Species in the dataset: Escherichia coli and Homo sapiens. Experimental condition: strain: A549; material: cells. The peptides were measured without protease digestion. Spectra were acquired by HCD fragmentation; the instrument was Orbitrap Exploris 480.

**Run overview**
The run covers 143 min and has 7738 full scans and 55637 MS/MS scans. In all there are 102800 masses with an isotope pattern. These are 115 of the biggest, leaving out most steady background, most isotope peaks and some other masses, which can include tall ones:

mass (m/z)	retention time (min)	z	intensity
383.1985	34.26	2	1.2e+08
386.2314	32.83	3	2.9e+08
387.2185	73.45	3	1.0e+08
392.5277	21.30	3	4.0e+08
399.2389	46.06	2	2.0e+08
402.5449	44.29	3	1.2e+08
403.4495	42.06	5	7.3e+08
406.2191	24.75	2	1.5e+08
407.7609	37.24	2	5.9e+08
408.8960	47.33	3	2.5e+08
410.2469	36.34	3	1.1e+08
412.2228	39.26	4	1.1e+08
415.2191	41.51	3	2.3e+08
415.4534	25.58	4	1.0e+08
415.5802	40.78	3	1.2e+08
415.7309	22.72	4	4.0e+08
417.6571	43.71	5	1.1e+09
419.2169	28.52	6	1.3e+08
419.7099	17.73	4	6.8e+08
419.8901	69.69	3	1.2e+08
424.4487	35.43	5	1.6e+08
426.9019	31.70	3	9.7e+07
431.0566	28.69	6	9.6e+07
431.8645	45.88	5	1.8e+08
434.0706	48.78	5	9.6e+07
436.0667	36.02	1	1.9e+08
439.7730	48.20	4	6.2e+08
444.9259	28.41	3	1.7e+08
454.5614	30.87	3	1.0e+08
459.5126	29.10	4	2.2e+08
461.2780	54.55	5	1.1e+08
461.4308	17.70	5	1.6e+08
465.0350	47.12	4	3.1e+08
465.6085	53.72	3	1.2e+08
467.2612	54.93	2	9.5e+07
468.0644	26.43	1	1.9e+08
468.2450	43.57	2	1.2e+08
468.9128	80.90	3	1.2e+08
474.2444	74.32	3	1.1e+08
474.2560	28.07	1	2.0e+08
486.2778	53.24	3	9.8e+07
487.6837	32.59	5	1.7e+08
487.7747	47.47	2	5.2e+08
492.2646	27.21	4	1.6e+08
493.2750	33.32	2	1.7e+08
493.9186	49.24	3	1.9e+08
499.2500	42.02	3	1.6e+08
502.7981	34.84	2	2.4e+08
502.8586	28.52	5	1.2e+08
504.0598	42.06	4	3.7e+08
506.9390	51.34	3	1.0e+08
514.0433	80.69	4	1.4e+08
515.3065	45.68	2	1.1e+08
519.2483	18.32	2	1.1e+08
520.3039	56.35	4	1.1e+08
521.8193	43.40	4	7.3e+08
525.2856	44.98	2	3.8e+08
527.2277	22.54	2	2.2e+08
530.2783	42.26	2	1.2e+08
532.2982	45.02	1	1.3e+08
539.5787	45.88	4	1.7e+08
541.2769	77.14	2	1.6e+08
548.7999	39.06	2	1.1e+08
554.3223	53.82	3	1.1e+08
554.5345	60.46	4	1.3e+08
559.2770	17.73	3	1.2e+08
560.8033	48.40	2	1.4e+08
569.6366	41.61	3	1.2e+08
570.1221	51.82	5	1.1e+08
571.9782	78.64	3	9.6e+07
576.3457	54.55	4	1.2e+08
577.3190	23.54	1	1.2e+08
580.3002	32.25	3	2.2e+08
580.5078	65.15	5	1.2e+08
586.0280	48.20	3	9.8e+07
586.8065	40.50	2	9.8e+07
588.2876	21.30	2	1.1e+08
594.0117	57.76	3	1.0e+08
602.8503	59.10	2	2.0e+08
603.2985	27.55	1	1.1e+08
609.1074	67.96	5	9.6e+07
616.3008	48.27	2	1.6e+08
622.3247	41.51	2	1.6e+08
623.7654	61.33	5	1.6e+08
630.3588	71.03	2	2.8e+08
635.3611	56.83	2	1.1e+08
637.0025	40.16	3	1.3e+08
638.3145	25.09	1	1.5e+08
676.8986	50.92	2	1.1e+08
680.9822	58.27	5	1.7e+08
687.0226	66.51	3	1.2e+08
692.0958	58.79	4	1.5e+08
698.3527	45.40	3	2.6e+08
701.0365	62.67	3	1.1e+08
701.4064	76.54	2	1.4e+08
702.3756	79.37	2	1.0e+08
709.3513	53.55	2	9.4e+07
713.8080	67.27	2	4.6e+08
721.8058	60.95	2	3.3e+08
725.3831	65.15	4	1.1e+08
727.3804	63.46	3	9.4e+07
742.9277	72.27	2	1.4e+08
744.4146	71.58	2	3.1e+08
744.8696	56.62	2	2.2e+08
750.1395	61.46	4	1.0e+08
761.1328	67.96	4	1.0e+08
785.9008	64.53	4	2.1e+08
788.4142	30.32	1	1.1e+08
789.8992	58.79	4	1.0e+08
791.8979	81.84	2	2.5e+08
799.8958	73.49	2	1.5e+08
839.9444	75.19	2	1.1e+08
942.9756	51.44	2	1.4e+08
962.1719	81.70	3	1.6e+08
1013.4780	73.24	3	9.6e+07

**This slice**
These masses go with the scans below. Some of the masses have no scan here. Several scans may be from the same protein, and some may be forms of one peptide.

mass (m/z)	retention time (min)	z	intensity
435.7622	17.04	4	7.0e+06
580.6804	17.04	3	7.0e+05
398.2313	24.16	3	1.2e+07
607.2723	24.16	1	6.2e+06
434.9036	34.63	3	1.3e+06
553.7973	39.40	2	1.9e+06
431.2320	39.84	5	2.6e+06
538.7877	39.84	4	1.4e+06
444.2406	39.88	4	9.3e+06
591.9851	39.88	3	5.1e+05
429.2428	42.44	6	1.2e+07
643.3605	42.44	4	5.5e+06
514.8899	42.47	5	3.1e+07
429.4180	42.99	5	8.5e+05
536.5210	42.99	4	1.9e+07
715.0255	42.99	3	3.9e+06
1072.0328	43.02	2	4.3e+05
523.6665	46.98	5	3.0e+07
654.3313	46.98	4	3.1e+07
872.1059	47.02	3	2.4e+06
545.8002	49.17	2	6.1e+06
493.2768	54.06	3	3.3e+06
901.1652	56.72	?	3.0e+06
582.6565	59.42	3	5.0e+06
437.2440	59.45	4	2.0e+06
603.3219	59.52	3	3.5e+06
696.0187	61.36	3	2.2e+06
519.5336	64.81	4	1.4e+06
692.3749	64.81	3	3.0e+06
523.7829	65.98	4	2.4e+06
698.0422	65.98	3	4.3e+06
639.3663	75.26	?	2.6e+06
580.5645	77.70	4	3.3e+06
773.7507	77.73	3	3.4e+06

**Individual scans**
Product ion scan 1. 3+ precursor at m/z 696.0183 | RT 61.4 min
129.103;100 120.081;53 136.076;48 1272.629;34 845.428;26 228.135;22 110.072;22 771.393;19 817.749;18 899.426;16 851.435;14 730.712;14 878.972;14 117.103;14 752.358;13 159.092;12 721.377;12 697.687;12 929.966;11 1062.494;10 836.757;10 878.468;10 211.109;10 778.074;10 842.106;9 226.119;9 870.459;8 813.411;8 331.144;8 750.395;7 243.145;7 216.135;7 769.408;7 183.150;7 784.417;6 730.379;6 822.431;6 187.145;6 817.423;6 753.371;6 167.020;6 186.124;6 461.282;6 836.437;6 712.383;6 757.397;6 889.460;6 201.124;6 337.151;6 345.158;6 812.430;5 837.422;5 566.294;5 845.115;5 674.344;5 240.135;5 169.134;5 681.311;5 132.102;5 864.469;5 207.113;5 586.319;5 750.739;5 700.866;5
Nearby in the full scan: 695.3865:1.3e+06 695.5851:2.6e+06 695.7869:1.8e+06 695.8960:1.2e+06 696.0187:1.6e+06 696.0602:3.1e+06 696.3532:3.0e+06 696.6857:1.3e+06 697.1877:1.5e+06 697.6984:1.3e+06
Fragment matches: 120.081 imm(F), 136.076 imm(Y), 211.109 b2-NH3, 228.135 b2, 331.144 b3, 345.158 int QCI, 566.294 y4, 700.866 y11^2+, 752.358 y6, 813.411 y13-NH3^2+, 878.468 y14^2+, 878.972 y14^2+ isotope, 899.426 y7, 929.966 y15^2+, 1062.494 y8, 1272.629 y10
Assignment: VQCIQNKPLYFADRLYD
Certainty: 0.99

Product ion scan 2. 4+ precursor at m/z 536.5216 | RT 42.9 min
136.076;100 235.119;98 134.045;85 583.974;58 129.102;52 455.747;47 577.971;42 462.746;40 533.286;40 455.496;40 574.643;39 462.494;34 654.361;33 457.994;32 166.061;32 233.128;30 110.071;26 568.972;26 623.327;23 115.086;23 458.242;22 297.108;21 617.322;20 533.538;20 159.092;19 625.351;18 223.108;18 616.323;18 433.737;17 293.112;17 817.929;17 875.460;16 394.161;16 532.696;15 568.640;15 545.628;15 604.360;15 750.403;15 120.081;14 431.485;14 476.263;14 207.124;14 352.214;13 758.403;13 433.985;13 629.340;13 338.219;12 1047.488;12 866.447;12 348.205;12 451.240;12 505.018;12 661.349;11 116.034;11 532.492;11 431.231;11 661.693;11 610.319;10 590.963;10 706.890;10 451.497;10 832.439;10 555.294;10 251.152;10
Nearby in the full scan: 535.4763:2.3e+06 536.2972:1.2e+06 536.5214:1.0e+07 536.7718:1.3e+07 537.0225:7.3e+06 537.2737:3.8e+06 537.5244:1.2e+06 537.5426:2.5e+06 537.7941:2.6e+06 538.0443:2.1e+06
Fragment matches: 110.071 imm(H), 116.034 y1-H2O, 120.081 imm(F), 134.045 y1, 136.076 imm(Y), 207.124 a2, 235.119 b2, 297.108 y2, 348.205 b3, 352.214 b6^2+, 394.161 y3, 458.242 b4-H2O, 476.263 b4, 583.974 b14^3+, 604.360 b5, 616.323 b15^3+, 706.890 b11^2+, 750.403 b12^2+, 866.447 b14-H2O^2+, 875.460 b14^2+
Assignment: PHLQKVFDRYKSYSPYD
Certainty: 0.99

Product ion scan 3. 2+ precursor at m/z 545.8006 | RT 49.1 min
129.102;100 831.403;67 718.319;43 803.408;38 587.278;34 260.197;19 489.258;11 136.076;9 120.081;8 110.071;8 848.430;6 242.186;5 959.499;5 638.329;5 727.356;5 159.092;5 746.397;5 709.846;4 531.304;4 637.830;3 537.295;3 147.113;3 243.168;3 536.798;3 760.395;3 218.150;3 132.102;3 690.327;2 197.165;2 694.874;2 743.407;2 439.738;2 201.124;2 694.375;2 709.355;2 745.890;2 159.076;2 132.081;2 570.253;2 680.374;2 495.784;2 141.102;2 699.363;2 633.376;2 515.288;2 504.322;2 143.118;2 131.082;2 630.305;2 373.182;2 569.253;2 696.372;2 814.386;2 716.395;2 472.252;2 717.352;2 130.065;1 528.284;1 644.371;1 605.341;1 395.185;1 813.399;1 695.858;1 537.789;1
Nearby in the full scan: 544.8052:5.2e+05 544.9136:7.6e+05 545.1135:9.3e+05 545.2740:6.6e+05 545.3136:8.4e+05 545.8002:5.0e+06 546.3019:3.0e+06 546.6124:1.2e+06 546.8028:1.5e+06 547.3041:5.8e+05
Fragment matches: 132.102 y1, 242.186 y2-H2O, 243.168 y2-NH3, 260.197 y2, 373.182 b3, 472.252 b4, 504.322 y4, 536.798 precursor-H2O^2+, 537.295 precursor-H2O^2+ isotope, 570.253 b5-NH3, 587.278 b5, 690.327 a6, 718.319 b6, 803.408 a7, 813.399 b7-H2O, 831.403 b7, 959.499 b8
Assignment: RSEVDMLKI
Certainty: 0.99

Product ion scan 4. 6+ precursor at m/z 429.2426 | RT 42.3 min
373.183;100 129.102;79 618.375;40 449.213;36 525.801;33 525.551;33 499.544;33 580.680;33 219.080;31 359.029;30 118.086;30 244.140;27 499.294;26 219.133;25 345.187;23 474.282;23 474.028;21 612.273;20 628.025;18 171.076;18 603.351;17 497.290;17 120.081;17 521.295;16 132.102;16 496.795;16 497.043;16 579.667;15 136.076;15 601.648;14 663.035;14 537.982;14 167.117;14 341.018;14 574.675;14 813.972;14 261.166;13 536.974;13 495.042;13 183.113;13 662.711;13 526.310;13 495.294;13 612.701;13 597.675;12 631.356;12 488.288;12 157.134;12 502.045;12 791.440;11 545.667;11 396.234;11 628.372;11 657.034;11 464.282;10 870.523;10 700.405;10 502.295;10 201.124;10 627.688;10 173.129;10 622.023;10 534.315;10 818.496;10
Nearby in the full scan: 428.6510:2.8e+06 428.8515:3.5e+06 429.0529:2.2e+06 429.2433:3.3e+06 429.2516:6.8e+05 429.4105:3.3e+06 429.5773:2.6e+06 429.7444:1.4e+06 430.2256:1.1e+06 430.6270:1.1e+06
Fragment matches: 120.081 imm(F), 132.102 y1, 136.076 imm(Y), 201.124 y2-H2O, 219.133 y2, 244.140 b2, 345.187 a3, 373.183 b3, 537.982 y13^3+, 580.680 y14^3+, 618.375 y15^3+, 870.523 y14^2+
Assignment: RSEVDMLKIRSEFKRKYGKSL
Certainty: 0.90

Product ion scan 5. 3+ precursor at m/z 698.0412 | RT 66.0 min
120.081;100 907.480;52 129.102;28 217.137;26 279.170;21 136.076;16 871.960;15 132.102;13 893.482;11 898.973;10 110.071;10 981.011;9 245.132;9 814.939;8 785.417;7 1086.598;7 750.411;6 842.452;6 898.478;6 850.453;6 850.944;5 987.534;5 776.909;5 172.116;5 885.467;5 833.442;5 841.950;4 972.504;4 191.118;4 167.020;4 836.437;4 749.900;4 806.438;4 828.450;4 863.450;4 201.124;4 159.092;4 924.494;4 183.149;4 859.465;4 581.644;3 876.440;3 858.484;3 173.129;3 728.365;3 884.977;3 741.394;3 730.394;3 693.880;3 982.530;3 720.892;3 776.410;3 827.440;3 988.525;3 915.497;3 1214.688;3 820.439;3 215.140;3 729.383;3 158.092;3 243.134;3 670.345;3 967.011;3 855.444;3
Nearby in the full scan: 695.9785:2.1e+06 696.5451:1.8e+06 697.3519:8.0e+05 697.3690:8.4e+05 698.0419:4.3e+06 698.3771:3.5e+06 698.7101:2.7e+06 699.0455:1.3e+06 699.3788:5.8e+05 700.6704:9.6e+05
Fragment matches: 120.081 imm(F), 132.102 y1, 173.129 int SI-CO, 201.124 int SI, 215.140 int LE-CO, 217.137 a2, 243.134 int LE, 245.132 b2, 279.170 y2, 693.880 b12^2+, 730.394 b6, 750.411 b13^2+, 814.939 b14^2+, 858.484 b7, 863.450 b15-NH3^2+, 871.960 b15^2+, 898.478 b16-H2O^2+, 898.973 b16-NH3^2+, 907.480 b16^2+, 915.497 y16-H2O^2+, 924.494 y16^2+, 972.504 b17-NH3^2+, 981.011 b17^2+, 987.534 b8, 1086.598 b9, 1214.688 b10
Assignment: MLESIRKEVKGDLENAFL
Certainty: 0.99

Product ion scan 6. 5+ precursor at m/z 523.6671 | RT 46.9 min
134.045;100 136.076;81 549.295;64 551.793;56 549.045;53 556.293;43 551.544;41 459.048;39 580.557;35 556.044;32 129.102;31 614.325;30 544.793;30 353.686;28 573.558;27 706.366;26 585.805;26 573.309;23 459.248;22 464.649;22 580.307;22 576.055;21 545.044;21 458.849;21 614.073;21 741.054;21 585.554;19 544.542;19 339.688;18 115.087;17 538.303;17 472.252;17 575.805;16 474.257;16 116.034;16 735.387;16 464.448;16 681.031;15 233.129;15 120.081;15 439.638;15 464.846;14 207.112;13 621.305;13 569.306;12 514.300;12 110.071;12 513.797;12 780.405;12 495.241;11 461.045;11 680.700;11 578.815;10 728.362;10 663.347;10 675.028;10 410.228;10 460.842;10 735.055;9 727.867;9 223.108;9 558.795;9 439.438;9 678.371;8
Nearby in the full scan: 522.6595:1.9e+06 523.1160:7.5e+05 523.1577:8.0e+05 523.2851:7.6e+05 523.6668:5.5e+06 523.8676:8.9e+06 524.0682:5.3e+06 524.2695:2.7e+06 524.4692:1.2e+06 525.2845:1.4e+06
Compared with scan 2, the neutral mass is about 471.24 Da heavier. Shared peaks include scan 2's y1. Moved by the same mass, divided by the ion's charge: that scan's b2 to 706.366 (b6 here), b14^3+ to 741.054 (b18^3+ here).
Fragment matches: 110.071 imm(H), 116.034 y1-H2O, 120.081 imm(F), 134.045 y1, 136.076 imm(Y), 353.686 b6^2+, 410.228 b7^2+, 472.252 b4, 474.257 b8^2+, 538.303 b9^2+, 569.306 b5, 678.371 a6, 706.366 b6, 741.054 b18^3+
Assignment: ERSVPHLQKVFDRYKSYSPYD
Certainty: 0.90

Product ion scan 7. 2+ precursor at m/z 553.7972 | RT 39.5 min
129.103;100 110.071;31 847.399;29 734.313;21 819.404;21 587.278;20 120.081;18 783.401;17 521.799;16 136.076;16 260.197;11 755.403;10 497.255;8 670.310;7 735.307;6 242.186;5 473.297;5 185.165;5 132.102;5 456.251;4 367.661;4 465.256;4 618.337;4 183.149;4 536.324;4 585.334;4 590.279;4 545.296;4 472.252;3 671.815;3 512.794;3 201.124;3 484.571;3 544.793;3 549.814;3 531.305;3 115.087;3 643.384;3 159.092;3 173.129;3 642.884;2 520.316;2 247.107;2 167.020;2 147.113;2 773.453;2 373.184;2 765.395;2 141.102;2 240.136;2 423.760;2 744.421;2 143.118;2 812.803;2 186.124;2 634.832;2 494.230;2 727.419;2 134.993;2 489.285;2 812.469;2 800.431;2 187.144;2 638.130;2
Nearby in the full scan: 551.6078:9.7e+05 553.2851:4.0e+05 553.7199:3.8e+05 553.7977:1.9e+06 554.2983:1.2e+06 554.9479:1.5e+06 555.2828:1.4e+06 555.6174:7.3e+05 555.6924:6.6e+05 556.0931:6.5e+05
Relative to scan 3, the neutral mass is about 15.99 Da heavier. Shared peaks include scan 3's b3, b4, b5, y1 and y2. Moved by the same mass: that scan's b6 to 734.313, b7 to 847.399, y4 to 520.316.
Fragment matches: 132.102 y1, 242.186 y2-H2O, 260.197 y2, 367.661 b6^2+, 373.184 b3, 472.252 b4, 520.316 y4, 521.799 precursor-CH4SO^2+, 544.793 precursor-H2O^2+, 545.296 precursor-H2O^2+ isotope, 587.278 b5, 734.313 b6, 783.401 b7-CH4SO, 819.404 a7, 847.399 b7
Assignment: RSEVDM[Oxidation]LKI
Certainty: 0.99

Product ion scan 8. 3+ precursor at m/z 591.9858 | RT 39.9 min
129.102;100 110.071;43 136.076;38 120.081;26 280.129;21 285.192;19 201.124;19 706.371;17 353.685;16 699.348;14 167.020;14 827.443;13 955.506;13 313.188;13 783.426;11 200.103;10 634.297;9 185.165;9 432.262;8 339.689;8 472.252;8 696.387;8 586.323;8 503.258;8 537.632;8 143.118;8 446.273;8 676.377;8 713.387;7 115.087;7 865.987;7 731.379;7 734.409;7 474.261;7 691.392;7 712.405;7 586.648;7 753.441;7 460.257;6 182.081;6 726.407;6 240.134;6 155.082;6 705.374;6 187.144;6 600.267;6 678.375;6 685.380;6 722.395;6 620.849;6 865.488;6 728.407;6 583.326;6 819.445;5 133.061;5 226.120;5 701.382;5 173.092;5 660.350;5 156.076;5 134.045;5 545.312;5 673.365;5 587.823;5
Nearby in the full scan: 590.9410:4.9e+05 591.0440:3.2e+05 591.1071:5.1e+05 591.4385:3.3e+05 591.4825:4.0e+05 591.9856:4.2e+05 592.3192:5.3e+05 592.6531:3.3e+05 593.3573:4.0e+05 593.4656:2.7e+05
Relative to scan 6, the neutral mass is about 840.36 Da lighter. Shared peaks include that scan's b4, b6, b6^2+ and b8^2+.
Fragment matches: 110.071 imm(H), 120.081 imm(F), 136.076 imm(Y), 182.081 y1, 353.685 b6^2+, 472.252 b4, 474.261 b8^2+, 600.267 y4, 699.348 y5, 701.382 y11^2+, 706.371 b6, 819.445 b7, 827.443 y6, 955.506 y7
Assignment: ERSVPHLQKVFDRY
Certainty: 0.99

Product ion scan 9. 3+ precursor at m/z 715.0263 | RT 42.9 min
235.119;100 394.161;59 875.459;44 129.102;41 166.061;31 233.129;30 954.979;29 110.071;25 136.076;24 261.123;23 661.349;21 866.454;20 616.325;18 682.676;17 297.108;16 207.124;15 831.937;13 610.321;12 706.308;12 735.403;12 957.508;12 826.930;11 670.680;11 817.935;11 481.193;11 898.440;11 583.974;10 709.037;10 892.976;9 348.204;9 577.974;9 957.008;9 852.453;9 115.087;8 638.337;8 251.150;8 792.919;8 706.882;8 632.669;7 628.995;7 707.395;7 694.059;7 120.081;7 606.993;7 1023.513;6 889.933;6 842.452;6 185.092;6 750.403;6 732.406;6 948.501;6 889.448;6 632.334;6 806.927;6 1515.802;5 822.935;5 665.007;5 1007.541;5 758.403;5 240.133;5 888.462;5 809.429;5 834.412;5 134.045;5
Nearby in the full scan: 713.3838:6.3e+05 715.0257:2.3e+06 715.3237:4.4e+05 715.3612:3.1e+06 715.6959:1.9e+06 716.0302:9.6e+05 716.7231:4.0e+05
Same neutral mass as scan 2, in a different charge state and at about the same time. The peaks in common include scan 2's b2, b3, b12^2+, b14^2+, y1, y2 and y3.
Fragment matches: 110.071 imm(H), 120.081 imm(F), 134.045 y1, 136.076 imm(Y), 185.092 int SP, 207.124 a2, 233.129 int PY-CO, 235.119 b2, 251.150 int HL, 261.123 int PY, 297.108 y2, 348.204 b3, 394.161 y3, 481.193 y4, 682.676 y16^3+, 750.403 b12^2+, 822.935 b13-H2O^2+, 831.937 b13^2+, 834.412 y13^2+, 866.454 b14-H2O^2+, 875.459 b14^2+, 898.440 y14^2+, 948.501 b8-NH3, 954.979 y15^2+, 1023.513 y16^2+
Assignment: PHLQKVFDRYKSYSPYD
Certainty: 0.99

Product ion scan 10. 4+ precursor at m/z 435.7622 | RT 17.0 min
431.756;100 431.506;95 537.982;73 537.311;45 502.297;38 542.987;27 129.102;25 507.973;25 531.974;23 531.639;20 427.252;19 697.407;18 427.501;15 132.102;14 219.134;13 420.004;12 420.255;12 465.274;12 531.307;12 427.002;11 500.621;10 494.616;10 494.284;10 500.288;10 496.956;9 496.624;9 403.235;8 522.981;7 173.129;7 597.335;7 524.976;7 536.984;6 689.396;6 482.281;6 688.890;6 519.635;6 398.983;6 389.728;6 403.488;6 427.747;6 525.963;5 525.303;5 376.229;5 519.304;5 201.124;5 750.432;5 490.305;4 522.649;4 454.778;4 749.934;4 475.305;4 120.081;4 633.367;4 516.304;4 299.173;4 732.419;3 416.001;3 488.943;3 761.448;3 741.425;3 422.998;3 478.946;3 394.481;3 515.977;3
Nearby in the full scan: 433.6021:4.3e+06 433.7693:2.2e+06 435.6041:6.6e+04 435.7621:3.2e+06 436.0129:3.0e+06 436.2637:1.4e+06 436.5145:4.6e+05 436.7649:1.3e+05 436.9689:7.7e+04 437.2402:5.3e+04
Against scan 4, the neutral mass is about 830.39 Da lighter. Recurring here: scan 4's y1, y2 and y13^3+.
Fragment matches: 120.081 imm(F), 132.102 y1, 201.124 y2-H2O, 219.134 y2, 299.173 b5-NH3^2+, 376.229 y9^3+, 431.506 precursor-NH3^4+, 431.756 precursor-NH3^4+ isotope, 465.274 b11^3+, 490.305 y8^2+, 500.288 y12^3+, 500.621 y12^3+ isotope, 507.973 b12^3+, 536.984 b13^3+, 537.982 y13^3+, 597.335 b5-NH3, 688.890 b11-NH3^2+, 689.396 b11-NH3^2+ isotope, 697.407 b11^2+, 749.934 y12^2+, 750.432 y12^2+ isotope, 761.448 b12^2+
Assignment: KIRSEFKRKYGKSL
Certainty: 0.99

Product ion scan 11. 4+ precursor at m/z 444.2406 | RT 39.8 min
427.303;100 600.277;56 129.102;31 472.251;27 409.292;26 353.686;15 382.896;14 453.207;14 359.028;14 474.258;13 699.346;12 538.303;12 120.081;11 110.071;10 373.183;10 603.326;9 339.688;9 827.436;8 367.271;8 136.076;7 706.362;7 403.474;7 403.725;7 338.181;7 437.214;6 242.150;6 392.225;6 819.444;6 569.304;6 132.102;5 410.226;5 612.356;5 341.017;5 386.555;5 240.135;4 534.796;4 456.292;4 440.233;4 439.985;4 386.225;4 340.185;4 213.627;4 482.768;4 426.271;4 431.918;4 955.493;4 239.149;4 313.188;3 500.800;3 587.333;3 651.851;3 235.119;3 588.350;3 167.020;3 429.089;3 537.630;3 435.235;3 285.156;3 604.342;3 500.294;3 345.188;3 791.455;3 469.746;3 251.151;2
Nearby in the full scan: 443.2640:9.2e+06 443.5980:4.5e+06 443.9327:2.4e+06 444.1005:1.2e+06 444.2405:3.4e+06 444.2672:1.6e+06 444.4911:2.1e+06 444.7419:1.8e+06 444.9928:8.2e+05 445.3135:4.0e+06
Same neutral mass as scan 8, in a different charge state and at about the same time. The peaks in common include scan 8's b6, b6^2+, b7, b8^2+, y4, y5, y6 and y7.
Fragment matches: 110.071 imm(H), 120.081 imm(F), 136.076 imm(Y), 235.119 int PH, 242.150 int LQ, 251.151 int HL, 285.156 b5^2+, 338.181 y2, 345.188 a3, 353.686 b6^2+, 373.183 b3, 392.225 b10^3+, 410.226 b7^2+, 439.985 precursor-NH3^4+, 440.233 precursor-NH3^4+ isotope, 453.207 y3, 469.746 y7-NH3^2+, 472.251 b4, 474.258 b8^2+, 534.796 y8^2+, 538.303 b9^2+, 569.304 b5, 600.277 y4, 603.326 y9^2+, 651.851 y10^2+, 699.346 y5, 706.362 b6, 791.455 a7, 819.444 b7, 827.436 y6, 955.493 y7
Assignment: ERSVPHLQKVFDRY
Certainty: 0.99

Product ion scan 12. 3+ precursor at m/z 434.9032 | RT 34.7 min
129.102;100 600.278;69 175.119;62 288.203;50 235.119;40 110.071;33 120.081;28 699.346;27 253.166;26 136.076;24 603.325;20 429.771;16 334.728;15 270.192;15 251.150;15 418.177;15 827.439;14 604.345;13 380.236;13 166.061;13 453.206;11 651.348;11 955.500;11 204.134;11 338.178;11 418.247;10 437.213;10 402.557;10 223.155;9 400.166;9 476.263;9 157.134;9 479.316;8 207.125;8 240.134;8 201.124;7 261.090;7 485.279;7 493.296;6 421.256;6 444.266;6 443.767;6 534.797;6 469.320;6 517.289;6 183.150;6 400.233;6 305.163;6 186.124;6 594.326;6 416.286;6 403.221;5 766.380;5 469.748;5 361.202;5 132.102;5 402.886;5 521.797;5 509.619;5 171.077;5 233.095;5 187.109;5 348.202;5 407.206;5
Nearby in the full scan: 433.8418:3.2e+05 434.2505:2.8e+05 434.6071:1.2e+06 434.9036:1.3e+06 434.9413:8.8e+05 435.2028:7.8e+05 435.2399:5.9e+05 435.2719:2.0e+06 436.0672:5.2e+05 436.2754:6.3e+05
Against scan 11, the neutral mass is about 471.25 Da lighter. Shared peaks include scan 11's y2, y3, y4, y5, y6, y7, y8^2+ and y9^2+. Moved by the same mass: that scan's b6 to 235.119 (b2 here), b7 to 348.202 (b3 here).
Fragment matches: 110.071 imm(H), 120.081 imm(F), 136.076 imm(Y), 207.125 a2, 235.119 b2, 338.178 y2, 348.202 b3, 453.206 y3, 469.748 y7-NH3^2+, 476.263 b4, 534.797 y8^2+, 594.326 y9-H2O^2+, 600.278 y4, 603.325 y9^2+, 699.346 y5, 827.439 y6, 955.500 y7
Assignment: PHLQKVFDRY
Certainty: 0.99

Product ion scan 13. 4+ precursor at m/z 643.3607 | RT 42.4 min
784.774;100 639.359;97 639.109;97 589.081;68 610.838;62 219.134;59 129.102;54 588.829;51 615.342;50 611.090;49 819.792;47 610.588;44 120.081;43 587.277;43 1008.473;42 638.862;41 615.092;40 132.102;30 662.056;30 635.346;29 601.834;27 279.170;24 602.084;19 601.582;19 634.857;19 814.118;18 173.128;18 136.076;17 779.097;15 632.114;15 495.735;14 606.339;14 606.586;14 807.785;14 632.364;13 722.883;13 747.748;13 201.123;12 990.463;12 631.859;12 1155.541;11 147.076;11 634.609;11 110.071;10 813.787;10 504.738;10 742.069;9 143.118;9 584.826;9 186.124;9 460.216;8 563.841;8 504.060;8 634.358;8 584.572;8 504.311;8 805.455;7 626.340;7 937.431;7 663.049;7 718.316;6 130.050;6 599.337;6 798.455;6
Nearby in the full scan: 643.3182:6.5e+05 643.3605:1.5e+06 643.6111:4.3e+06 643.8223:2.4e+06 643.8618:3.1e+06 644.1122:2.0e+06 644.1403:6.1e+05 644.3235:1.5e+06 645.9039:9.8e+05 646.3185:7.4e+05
Relative to scan 10, the neutral mass is about 830.39 Da heavier. The peaks in common include that scan's y1 and y2. Moved by the same mass, divided by the ion's charge: scan 10's b11^3+ to 742.069 (b18^3+ here), b12^3+ to 784.774 (b19^3+ here), b13^3+ to 813.787 (b20^3+ here).
Fragment matches: 120.081 imm(F), 132.102 y1, 136.076 imm(Y), 201.123 y2-H2O, 219.134 y2, 563.841 y9^2+, 587.277 b5, 606.339 b10-NH3^2+, 638.862 precursor-H2O^4+, 639.109 precursor-NH3^4+, 639.359 precursor-NH3^4+ isotope, 662.056 y16^3+, 718.316 b6, 722.883 b12^2+, 742.069 b18^3+, 784.774 b19^3+, 805.455 y20^3+, 813.787 b20^3+, 814.118 b20^3+ isotope
Assignment: RSEVDMLKIRSEFKRKYGKSL
Certainty: 0.90

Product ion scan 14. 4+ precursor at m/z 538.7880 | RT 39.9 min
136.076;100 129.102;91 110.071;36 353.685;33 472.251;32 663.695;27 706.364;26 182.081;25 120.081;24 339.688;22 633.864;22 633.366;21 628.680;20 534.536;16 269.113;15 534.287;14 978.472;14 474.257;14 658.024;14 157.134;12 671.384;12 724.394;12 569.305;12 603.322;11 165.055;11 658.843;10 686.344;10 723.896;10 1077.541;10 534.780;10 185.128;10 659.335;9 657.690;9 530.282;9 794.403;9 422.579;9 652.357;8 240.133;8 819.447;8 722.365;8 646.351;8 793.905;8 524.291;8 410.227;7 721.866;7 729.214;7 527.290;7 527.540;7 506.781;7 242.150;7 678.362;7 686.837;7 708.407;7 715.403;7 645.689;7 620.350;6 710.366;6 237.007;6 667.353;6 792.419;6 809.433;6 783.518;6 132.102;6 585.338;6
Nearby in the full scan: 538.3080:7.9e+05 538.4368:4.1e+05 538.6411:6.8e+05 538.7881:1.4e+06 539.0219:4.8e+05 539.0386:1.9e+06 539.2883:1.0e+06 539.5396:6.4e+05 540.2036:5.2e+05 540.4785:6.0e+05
Relative to scan 8, the neutral mass is about 378.19 Da heavier. The peaks in common include scan 8's b4, b6, b6^2+, b7, b8^2+ and y1. Shifted by that mass: scan 8's y4 to 978.472 (y7 here), y5 to 1077.541 (y8 here).
Fragment matches: 110.071 imm(H), 120.081 imm(F), 136.076 imm(Y), 182.081 y1, 242.150 int LQ, 269.113 y2, 353.685 b6^2+, 410.227 b7^2+, 472.251 b4, 474.257 b8^2+, 534.287 precursor-H2O^4+, 534.536 precursor-NH3^4+, 569.305 b5, 603.322 y9^2+, 628.680 b15^3+, 657.690 b16^3+, 658.024 b16^3+ isotope, 667.353 y10^2+, 706.364 b6, 710.366 b12-NH3^2+, 723.896 y11^2+, 724.394 y11^2+ isotope, 792.419 y12^2+, 819.447 b7, 978.472 y7, 1077.541 y8
Assignment: ERSVPHLQKVFDRYKSY
Certainty: 0.99

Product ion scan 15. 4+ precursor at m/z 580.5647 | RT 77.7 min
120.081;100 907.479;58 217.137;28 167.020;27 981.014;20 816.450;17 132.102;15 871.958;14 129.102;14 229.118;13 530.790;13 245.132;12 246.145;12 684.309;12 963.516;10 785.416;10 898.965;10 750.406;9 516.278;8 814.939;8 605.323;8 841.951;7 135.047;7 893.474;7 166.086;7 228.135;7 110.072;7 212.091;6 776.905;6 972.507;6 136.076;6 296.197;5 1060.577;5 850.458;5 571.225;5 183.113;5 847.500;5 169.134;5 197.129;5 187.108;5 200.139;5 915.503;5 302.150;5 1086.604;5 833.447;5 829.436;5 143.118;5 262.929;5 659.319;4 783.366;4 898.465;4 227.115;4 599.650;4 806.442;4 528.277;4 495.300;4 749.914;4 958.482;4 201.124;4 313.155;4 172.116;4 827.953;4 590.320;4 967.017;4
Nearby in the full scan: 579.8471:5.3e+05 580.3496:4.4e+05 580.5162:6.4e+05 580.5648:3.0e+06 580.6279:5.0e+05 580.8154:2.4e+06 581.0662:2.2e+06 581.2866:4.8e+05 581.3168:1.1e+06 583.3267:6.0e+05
Relative to scan 5, this peptide measures about 227.13 Da heavier. The peaks in common include scan 5's b2, b9, b14^2+, b15^2+, b16^2+, b17^2+ and y1.
Fragment matches: 120.081 imm(F), 132.102 y1, 183.113 int SI-H2O, 201.124 int SI, 217.137 a2, 228.135 y2-H2O, 229.118 y2-NH3, 245.132 b2, 246.145 y2, 605.323 b16^3+, 814.939 b14^2+, 871.958 b15^2+, 898.965 b16-NH3^2+, 907.479 b16^2+, 915.503 y8-H2O, 972.507 b17-NH3^2+, 981.014 b17^2+, 1086.604 b9
Assignment: MLESIRKEVKGDLENAFLNL
Certainty: 0.90

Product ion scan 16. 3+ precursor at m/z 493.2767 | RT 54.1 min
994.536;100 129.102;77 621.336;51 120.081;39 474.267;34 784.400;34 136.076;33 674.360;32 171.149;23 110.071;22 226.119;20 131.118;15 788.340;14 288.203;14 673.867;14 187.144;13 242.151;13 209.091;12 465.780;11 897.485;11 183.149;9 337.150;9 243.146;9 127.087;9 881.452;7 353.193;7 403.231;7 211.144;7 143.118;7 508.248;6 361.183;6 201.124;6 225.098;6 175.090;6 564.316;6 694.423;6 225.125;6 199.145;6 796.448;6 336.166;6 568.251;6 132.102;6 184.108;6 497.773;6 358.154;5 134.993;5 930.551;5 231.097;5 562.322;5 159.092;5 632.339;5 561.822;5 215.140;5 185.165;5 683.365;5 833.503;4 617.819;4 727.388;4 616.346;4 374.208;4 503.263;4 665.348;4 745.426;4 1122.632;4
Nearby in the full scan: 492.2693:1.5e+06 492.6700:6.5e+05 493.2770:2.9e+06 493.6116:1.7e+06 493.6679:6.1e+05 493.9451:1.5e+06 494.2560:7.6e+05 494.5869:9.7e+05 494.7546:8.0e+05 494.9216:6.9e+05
Fragment matches: 120.081 imm(F), 132.102 y1, 136.076 imm(Y), 183.149 int PL-CO, 211.144 int PL, 225.125 b2-NH3, 242.151 b2, 243.146 int NK, 288.203 y2, 374.208 int PLY, 403.231 y3, 474.267 y4, 497.773 y8^2+, 561.822 y9^2+, 562.322 y9^2+ isotope, 564.316 b5-NH3, 621.336 y5, 665.348 b11-NH3^2+, 673.867 b11^2+, 674.360 y11-NH3^2+, 694.423 b6, 784.400 y6, 897.485 y7, 994.536 y8, 1122.632 y9
Assignment: IQNKPLYFADRL
Certainty: 0.99

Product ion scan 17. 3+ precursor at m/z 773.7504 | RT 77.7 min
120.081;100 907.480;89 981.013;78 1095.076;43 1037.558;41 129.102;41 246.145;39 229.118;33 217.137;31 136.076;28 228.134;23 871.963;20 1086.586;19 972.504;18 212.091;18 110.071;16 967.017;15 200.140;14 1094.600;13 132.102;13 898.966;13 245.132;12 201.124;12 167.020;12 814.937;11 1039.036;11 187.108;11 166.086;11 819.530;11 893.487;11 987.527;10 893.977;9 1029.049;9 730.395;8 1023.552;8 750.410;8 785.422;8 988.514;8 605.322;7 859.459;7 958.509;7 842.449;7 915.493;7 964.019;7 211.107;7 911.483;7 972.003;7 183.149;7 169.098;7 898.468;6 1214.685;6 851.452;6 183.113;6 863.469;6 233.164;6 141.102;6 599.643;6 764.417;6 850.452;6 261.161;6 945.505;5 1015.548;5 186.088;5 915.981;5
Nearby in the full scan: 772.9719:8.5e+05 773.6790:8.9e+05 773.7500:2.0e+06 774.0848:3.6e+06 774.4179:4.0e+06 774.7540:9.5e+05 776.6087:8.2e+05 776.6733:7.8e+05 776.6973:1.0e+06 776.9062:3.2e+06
The same neutral mass as scan 15, in a different charge state and at about the same time. The peaks in common include scan 15's b2, b9, b14^2+, b15^2+, b16^2+, b17^2+, y1 and y2.
Fragment matches: 120.081 imm(F), 132.102 y1, 183.113 int SI-H2O, 186.088 int NA, 201.124 int SI, 217.137 a2, 228.134 y2-H2O, 229.118 y2-NH3, 233.164 int FL-CO, 245.132 b2, 246.145 y2, 261.161 int FL, 730.395 b6, 750.410 b13^2+, 814.937 b14^2+, 871.963 b15^2+, 898.468 b16-H2O^2+, 898.966 b16-NH3^2+, 907.480 b16^2+, 915.493 y8-H2O, 972.003 b17-H2O^2+, 972.504 b17-NH3^2+, 981.013 b17^2+, 987.527 b8, 1029.049 b18-NH3^2+, 1037.558 b18^2+, 1086.586 b9, 1094.600 y19^2+, 1214.685 b10
Assignment: MLESIRKEVKGDLENAFLNL
Certainty: 0.99

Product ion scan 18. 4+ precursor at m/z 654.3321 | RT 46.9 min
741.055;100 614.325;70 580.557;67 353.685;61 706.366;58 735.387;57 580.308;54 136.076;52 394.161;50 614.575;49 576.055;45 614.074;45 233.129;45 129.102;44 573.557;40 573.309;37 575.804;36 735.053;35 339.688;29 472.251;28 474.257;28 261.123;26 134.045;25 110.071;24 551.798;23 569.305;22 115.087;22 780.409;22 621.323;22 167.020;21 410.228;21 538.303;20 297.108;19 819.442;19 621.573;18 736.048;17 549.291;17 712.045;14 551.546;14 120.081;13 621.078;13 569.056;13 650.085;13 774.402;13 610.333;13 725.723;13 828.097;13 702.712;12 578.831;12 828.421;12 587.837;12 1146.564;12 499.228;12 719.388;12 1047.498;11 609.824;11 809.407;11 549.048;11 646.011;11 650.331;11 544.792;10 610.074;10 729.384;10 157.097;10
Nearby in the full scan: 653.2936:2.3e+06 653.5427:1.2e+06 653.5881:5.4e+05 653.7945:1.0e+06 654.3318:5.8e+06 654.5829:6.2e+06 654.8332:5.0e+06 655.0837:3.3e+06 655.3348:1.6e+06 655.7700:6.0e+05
The same neutral mass as scan 6, in a different charge state and at about the same time. The peaks in common include that scan's b5, b6, b6^2+, b7^2+, b8^2+, b9^2+, b18^3+ and y1.
Fragment matches: 110.071 imm(H), 120.081 imm(F), 134.045 y1, 136.076 imm(Y), 297.108 y2, 353.685 b6^2+, 394.161 y3, 410.228 b7^2+, 472.251 b4, 474.257 b8^2+, 538.303 b9^2+, 569.305 b5, 578.831 b10-H2O^2+, 587.837 b10^2+, 706.366 b6, 712.045 b17^3+, 741.055 b18^3+, 819.442 b7
Assignment: ERSVPHLQKVFDRYKSYSPYD
Certainty: 0.99

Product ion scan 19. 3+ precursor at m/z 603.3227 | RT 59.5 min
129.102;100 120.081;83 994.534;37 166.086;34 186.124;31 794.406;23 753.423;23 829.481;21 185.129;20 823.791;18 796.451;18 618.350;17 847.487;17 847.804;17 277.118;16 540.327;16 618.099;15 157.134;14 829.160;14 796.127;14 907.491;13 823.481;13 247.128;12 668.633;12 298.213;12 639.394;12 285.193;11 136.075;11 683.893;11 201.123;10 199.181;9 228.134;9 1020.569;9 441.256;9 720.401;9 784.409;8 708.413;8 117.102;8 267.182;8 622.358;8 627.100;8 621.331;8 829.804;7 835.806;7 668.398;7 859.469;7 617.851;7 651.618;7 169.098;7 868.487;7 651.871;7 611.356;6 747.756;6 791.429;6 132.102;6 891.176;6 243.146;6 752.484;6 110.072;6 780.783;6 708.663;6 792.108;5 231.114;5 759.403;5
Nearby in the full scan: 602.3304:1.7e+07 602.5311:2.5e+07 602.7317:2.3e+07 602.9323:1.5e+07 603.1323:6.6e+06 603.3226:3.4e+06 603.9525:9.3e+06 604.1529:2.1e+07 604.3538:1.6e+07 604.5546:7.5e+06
Against scan 1, the neutral mass is about 278.09 Da lighter. Shared peaks include scan 1's b2. Shifted by that mass: scan 1's y7 to 621.331 (y5 here), y8 to 784.409 (y6 here), y10 to 994.534 (y8 here).
Fragment matches: 120.081 imm(F), 132.102 y1, 136.075 imm(Y), 228.134 b2, 621.331 y5, 784.409 y6, 994.534 y8
Assignment: VQCIQNKPLYFADRL
Certainty: 0.90
Likely also present: LALIYNEALKG/2 at m/z 602.85, with 185.129 b2, 298.213 b3, 794.406 y7, 907.491 y8, 1020.569 y9

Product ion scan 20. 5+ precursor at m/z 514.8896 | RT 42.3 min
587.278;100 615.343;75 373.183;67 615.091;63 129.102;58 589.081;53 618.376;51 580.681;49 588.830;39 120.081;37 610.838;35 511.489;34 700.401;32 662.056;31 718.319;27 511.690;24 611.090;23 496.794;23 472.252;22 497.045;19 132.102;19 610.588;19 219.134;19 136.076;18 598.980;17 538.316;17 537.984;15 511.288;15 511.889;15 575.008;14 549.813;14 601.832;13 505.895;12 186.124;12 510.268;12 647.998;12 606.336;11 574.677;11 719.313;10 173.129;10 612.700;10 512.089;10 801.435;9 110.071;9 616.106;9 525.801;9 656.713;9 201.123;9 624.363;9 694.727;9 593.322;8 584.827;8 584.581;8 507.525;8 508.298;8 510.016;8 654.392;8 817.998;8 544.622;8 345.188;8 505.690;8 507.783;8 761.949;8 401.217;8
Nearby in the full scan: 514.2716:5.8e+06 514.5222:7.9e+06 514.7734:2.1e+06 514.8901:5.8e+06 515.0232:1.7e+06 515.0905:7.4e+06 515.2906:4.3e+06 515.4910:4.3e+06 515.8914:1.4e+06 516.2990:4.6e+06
The same neutral mass as scan 4, in a different charge state and at about the same time. Shared peaks include scan 4's b3, y1, y2, y13^3+, y14^3+ and y15^3+.
Fragment matches: 120.081 imm(F), 132.102 y1, 136.076 imm(Y), 186.124 int GK, 201.123 y2-H2O, 219.134 y2, 345.188 a3, 373.183 b3, 472.252 b4, 511.288 precursor-H2O^5+, 511.489 precursor-NH3^5+, 511.690 precursor-NH3^5+ isotope, 511.889 precursor-NH3^5+ 2nd isotope, 512.089 precursor-NH3^5+ 3rd isotope, 537.984 y13^3+, 538.316 y13^3+ isotope, 580.681 y14^3+, 587.278 b5, 606.336 b10-NH3^2+, 618.376 y15^3+, 662.056 y16^3+, 700.401 y17^3+, 718.319 b6
Assignment: RSEVDMLKIRSEFKRKYGKSL
Certainty: 0.90

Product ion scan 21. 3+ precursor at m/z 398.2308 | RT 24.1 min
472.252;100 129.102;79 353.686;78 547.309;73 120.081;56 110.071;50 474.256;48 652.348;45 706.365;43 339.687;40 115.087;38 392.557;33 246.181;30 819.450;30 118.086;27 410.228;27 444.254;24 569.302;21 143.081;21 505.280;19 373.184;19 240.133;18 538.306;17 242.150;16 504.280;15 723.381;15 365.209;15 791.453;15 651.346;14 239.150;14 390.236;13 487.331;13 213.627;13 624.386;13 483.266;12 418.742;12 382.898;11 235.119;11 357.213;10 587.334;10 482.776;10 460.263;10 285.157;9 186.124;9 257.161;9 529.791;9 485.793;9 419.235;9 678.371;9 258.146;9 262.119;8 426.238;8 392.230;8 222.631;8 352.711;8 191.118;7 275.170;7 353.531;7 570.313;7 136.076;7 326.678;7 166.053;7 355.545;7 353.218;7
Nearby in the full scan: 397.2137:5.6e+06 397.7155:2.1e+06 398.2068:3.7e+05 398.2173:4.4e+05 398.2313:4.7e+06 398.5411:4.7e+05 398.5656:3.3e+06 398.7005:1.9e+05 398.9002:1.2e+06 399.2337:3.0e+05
Compared with scan 11, the neutral mass is about 581.26 Da lighter. Shared peaks include that scan's b5, b5^2+, b6, b6^2+, b7, b7^2+, b8^2+ and b9^2+. Moved by the same mass: scan 11's y5 to 118.086 (y1 here), y6 to 246.181 (y2 here).
Fragment matches: 110.071 imm(H), 118.086 y1, 235.119 int PH, 242.150 int LQ, 246.181 y2, 257.161 int QK, 285.157 b5^2+, 352.711 y6-NH3^2+, 353.686 b6^2+, 357.213 y3-NH3, 373.184 b3, 392.230 precursor-H2O^3+, 392.557 precursor-NH3^3+, 410.228 b7^2+, 444.254 a4, 472.252 b4, 474.256 b8^2+, 487.331 y4, 529.791 b9-NH3^2+, 538.306 b9^2+, 569.302 b5, 624.386 y5, 678.371 a6, 706.365 b6, 791.453 a7, 819.450 b7
Assignment: ERSVPHLQKV
Certainty: 0.99

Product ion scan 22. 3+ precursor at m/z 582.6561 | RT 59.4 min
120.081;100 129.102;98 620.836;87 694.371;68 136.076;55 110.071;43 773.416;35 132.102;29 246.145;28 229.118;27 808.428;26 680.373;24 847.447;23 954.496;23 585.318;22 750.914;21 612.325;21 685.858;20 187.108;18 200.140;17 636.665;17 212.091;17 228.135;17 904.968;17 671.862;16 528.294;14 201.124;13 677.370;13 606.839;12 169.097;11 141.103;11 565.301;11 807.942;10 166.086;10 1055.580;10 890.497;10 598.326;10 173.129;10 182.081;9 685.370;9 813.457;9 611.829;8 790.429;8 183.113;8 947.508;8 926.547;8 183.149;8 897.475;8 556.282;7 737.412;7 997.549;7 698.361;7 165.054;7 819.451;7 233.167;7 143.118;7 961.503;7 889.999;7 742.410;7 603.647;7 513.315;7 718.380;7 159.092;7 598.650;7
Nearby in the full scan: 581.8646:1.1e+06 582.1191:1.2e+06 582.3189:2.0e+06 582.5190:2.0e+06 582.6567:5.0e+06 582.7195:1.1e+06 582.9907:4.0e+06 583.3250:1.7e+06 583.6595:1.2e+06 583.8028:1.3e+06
Relative to scan 17, this peptide measures about 573.28 Da lighter. Shared peaks include that scan's y1 and y2. Moved by the same mass, divided by the ion's charge: scan 17's b9 to 513.315 (b4 here), b14^2+ to 528.294 (b9^2+ here), b15^2+ to 585.318 (b10^2+ here), b16^2+ to 620.836 (b11^2+ here), b17^2+ to 694.371 (b12^2+ here).
Fragment matches: 120.081 imm(F), 132.102 y1, 228.135 y2-H2O, 229.118 y2-NH3, 246.145 y2, 513.315 b4, 528.294 b9^2+, 585.318 b10^2+, 611.829 b11-H2O^2+, 612.325 b11-NH3^2+, 620.836 b11^2+, 685.370 b12-H2O^2+, 685.858 b12-NH3^2+, 694.371 b12^2+, 750.914 b13^2+, 807.942 b14^2+, 813.457 b7, 926.547 b8, 1055.580 b9
Assignment: RKEVKGDLENAFLNL
Certainty: 0.98

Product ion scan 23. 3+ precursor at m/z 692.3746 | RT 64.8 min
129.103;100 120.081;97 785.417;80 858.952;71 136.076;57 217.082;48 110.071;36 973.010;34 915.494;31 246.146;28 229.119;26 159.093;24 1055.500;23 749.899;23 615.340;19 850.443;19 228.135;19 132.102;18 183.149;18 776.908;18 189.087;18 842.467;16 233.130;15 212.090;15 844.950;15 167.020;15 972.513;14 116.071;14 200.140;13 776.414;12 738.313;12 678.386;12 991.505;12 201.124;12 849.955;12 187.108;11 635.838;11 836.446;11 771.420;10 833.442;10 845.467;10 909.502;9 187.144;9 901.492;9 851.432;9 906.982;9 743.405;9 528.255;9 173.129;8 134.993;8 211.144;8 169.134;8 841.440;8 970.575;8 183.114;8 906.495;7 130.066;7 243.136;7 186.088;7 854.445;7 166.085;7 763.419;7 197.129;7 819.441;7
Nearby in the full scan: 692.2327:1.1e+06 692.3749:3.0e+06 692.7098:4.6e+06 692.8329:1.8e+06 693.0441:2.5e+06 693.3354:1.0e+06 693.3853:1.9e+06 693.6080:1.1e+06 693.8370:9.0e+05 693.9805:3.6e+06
Against scan 17, the neutral mass is about 244.13 Da lighter. Recurring here: scan 17's y1 and y2. Moved by the same mass, divided by the ion's charge: that scan's b8 to 743.405 (b6 here), b9 to 842.467 (b7 here), b10 to 970.575 (b8 here), b15^2+ to 749.899 (b13^2+ here), b16^2+ to 785.417 (b14^2+ here).
Fragment matches: 120.081 imm(F), 132.102 y1, 173.129 int SI-CO, 183.114 int SI-H2O, 186.088 int NA, 189.087 a2, 201.124 int SI, 217.082 b2, 228.135 y2-H2O, 229.119 y2-NH3, 243.136 int LE, 246.146 y2, 743.405 b6, 749.899 b13^2+, 776.414 b14-H2O^2+, 776.908 b14-NH3^2+, 785.417 b14^2+, 842.467 b7, 850.443 b15-NH3^2+, 858.952 b15^2+, 906.495 b16-H2O^2+, 906.982 b16-NH3^2+, 915.494 b16^2+, 970.575 b8, 972.513 b17^2+
Assignment: ESIRKEVKGDLENAFLNL
Certainty: 0.98

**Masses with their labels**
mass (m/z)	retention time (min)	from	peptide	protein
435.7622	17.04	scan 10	KIRSEFKRKYGKSL	ANXA2 (or a close relative)
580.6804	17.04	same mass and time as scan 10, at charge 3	KIRSEFKRKYGKSL	ANXA2 (or a close relative)
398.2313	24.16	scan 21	ERSVPHLQKV	ANXA2 (or a close relative)
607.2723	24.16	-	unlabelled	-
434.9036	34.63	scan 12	PHLQKVFDRY	ANXA2 (or a close relative)
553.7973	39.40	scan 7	RSEVDM[Oxidation]LKI	ANXA2 (or a close relative)
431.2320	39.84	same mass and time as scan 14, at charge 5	ERSVPHLQKVFDRYKSY	ANXA2 (or a close relative)
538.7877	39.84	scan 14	ERSVPHLQKVFDRYKSY	ANXA2 (or a close relative)
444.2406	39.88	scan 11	ERSVPHLQKVFDRY	ANXA2 (or a close relative)
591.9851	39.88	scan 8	ERSVPHLQKVFDRY	ANXA2 (or a close relative)
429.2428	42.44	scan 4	RSEVDMLKIRSEFKRKYGKSL	ANXA2 (or a close relative)
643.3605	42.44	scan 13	RSEVDMLKIRSEFKRKYGKSL	ANXA2 (or a close relative)
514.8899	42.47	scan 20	RSEVDMLKIRSEFKRKYGKSL	ANXA2 (or a close relative)
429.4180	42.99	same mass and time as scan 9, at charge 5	PHLQKVFDRYKSYSPYD	ANXA2 (or a close relative)
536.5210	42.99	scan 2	PHLQKVFDRYKSYSPYD	ANXA2 (or a close relative)
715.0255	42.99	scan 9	PHLQKVFDRYKSYSPYD	ANXA2 (or a close relative)
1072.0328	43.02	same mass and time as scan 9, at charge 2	PHLQKVFDRYKSYSPYD	ANXA2 (or a close relative)
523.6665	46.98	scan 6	ERSVPHLQKVFDRYKSYSPYD	ANXA2 (or a close relative)
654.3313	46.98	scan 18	ERSVPHLQKVFDRYKSYSPYD	ANXA2 (or a close relative)
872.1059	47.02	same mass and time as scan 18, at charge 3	ERSVPHLQKVFDRYKSYSPYD	ANXA2 (or a close relative)
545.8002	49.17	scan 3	RSEVDMLKI	ANXA2 (or a close relative)
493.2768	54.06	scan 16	IQNKPLYFADRL	ANXA2
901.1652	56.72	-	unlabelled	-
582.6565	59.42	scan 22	RKEVKGDLENAFLNL	ANXA2 (or a close relative)
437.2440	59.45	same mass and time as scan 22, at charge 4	RKEVKGDLENAFLNL	ANXA2 (or a close relative)
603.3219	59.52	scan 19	VQCIQNKPLYFADRL	ANXA2
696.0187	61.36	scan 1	VQCIQNKPLYFADRLYD	ANXA2
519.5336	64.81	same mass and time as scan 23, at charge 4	ESIRKEVKGDLENAFLNL	ANXA2 (or a close relative)
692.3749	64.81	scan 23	ESIRKEVKGDLENAFLNL	ANXA2 (or a close relative)
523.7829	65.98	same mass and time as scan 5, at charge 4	MLESIRKEVKGDLENAFL	ANXA2 (or a close relative)
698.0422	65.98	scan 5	MLESIRKEVKGDLENAFL	ANXA2 (or a close relative)
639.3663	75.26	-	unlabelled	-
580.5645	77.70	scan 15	MLESIRKEVKGDLENAFLNL	ANXA2 (or a close relative)
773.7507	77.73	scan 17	MLESIRKEVKGDLENAFLNL	ANXA2 (or a close relative)

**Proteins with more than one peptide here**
- Scans 1, 2, 3, 4, 5, 6, 7, 8, 9, 10, 11, 12, 13, 14, 15, 16, 17, 18, 19, 20, 21, 22 and 23: 16 peptides of Annexin A2 (ANXA2, P07355). These scans cover residues 219-276 and 295-315 of its 339 residues. 13 of the peptides could also come from a close relative.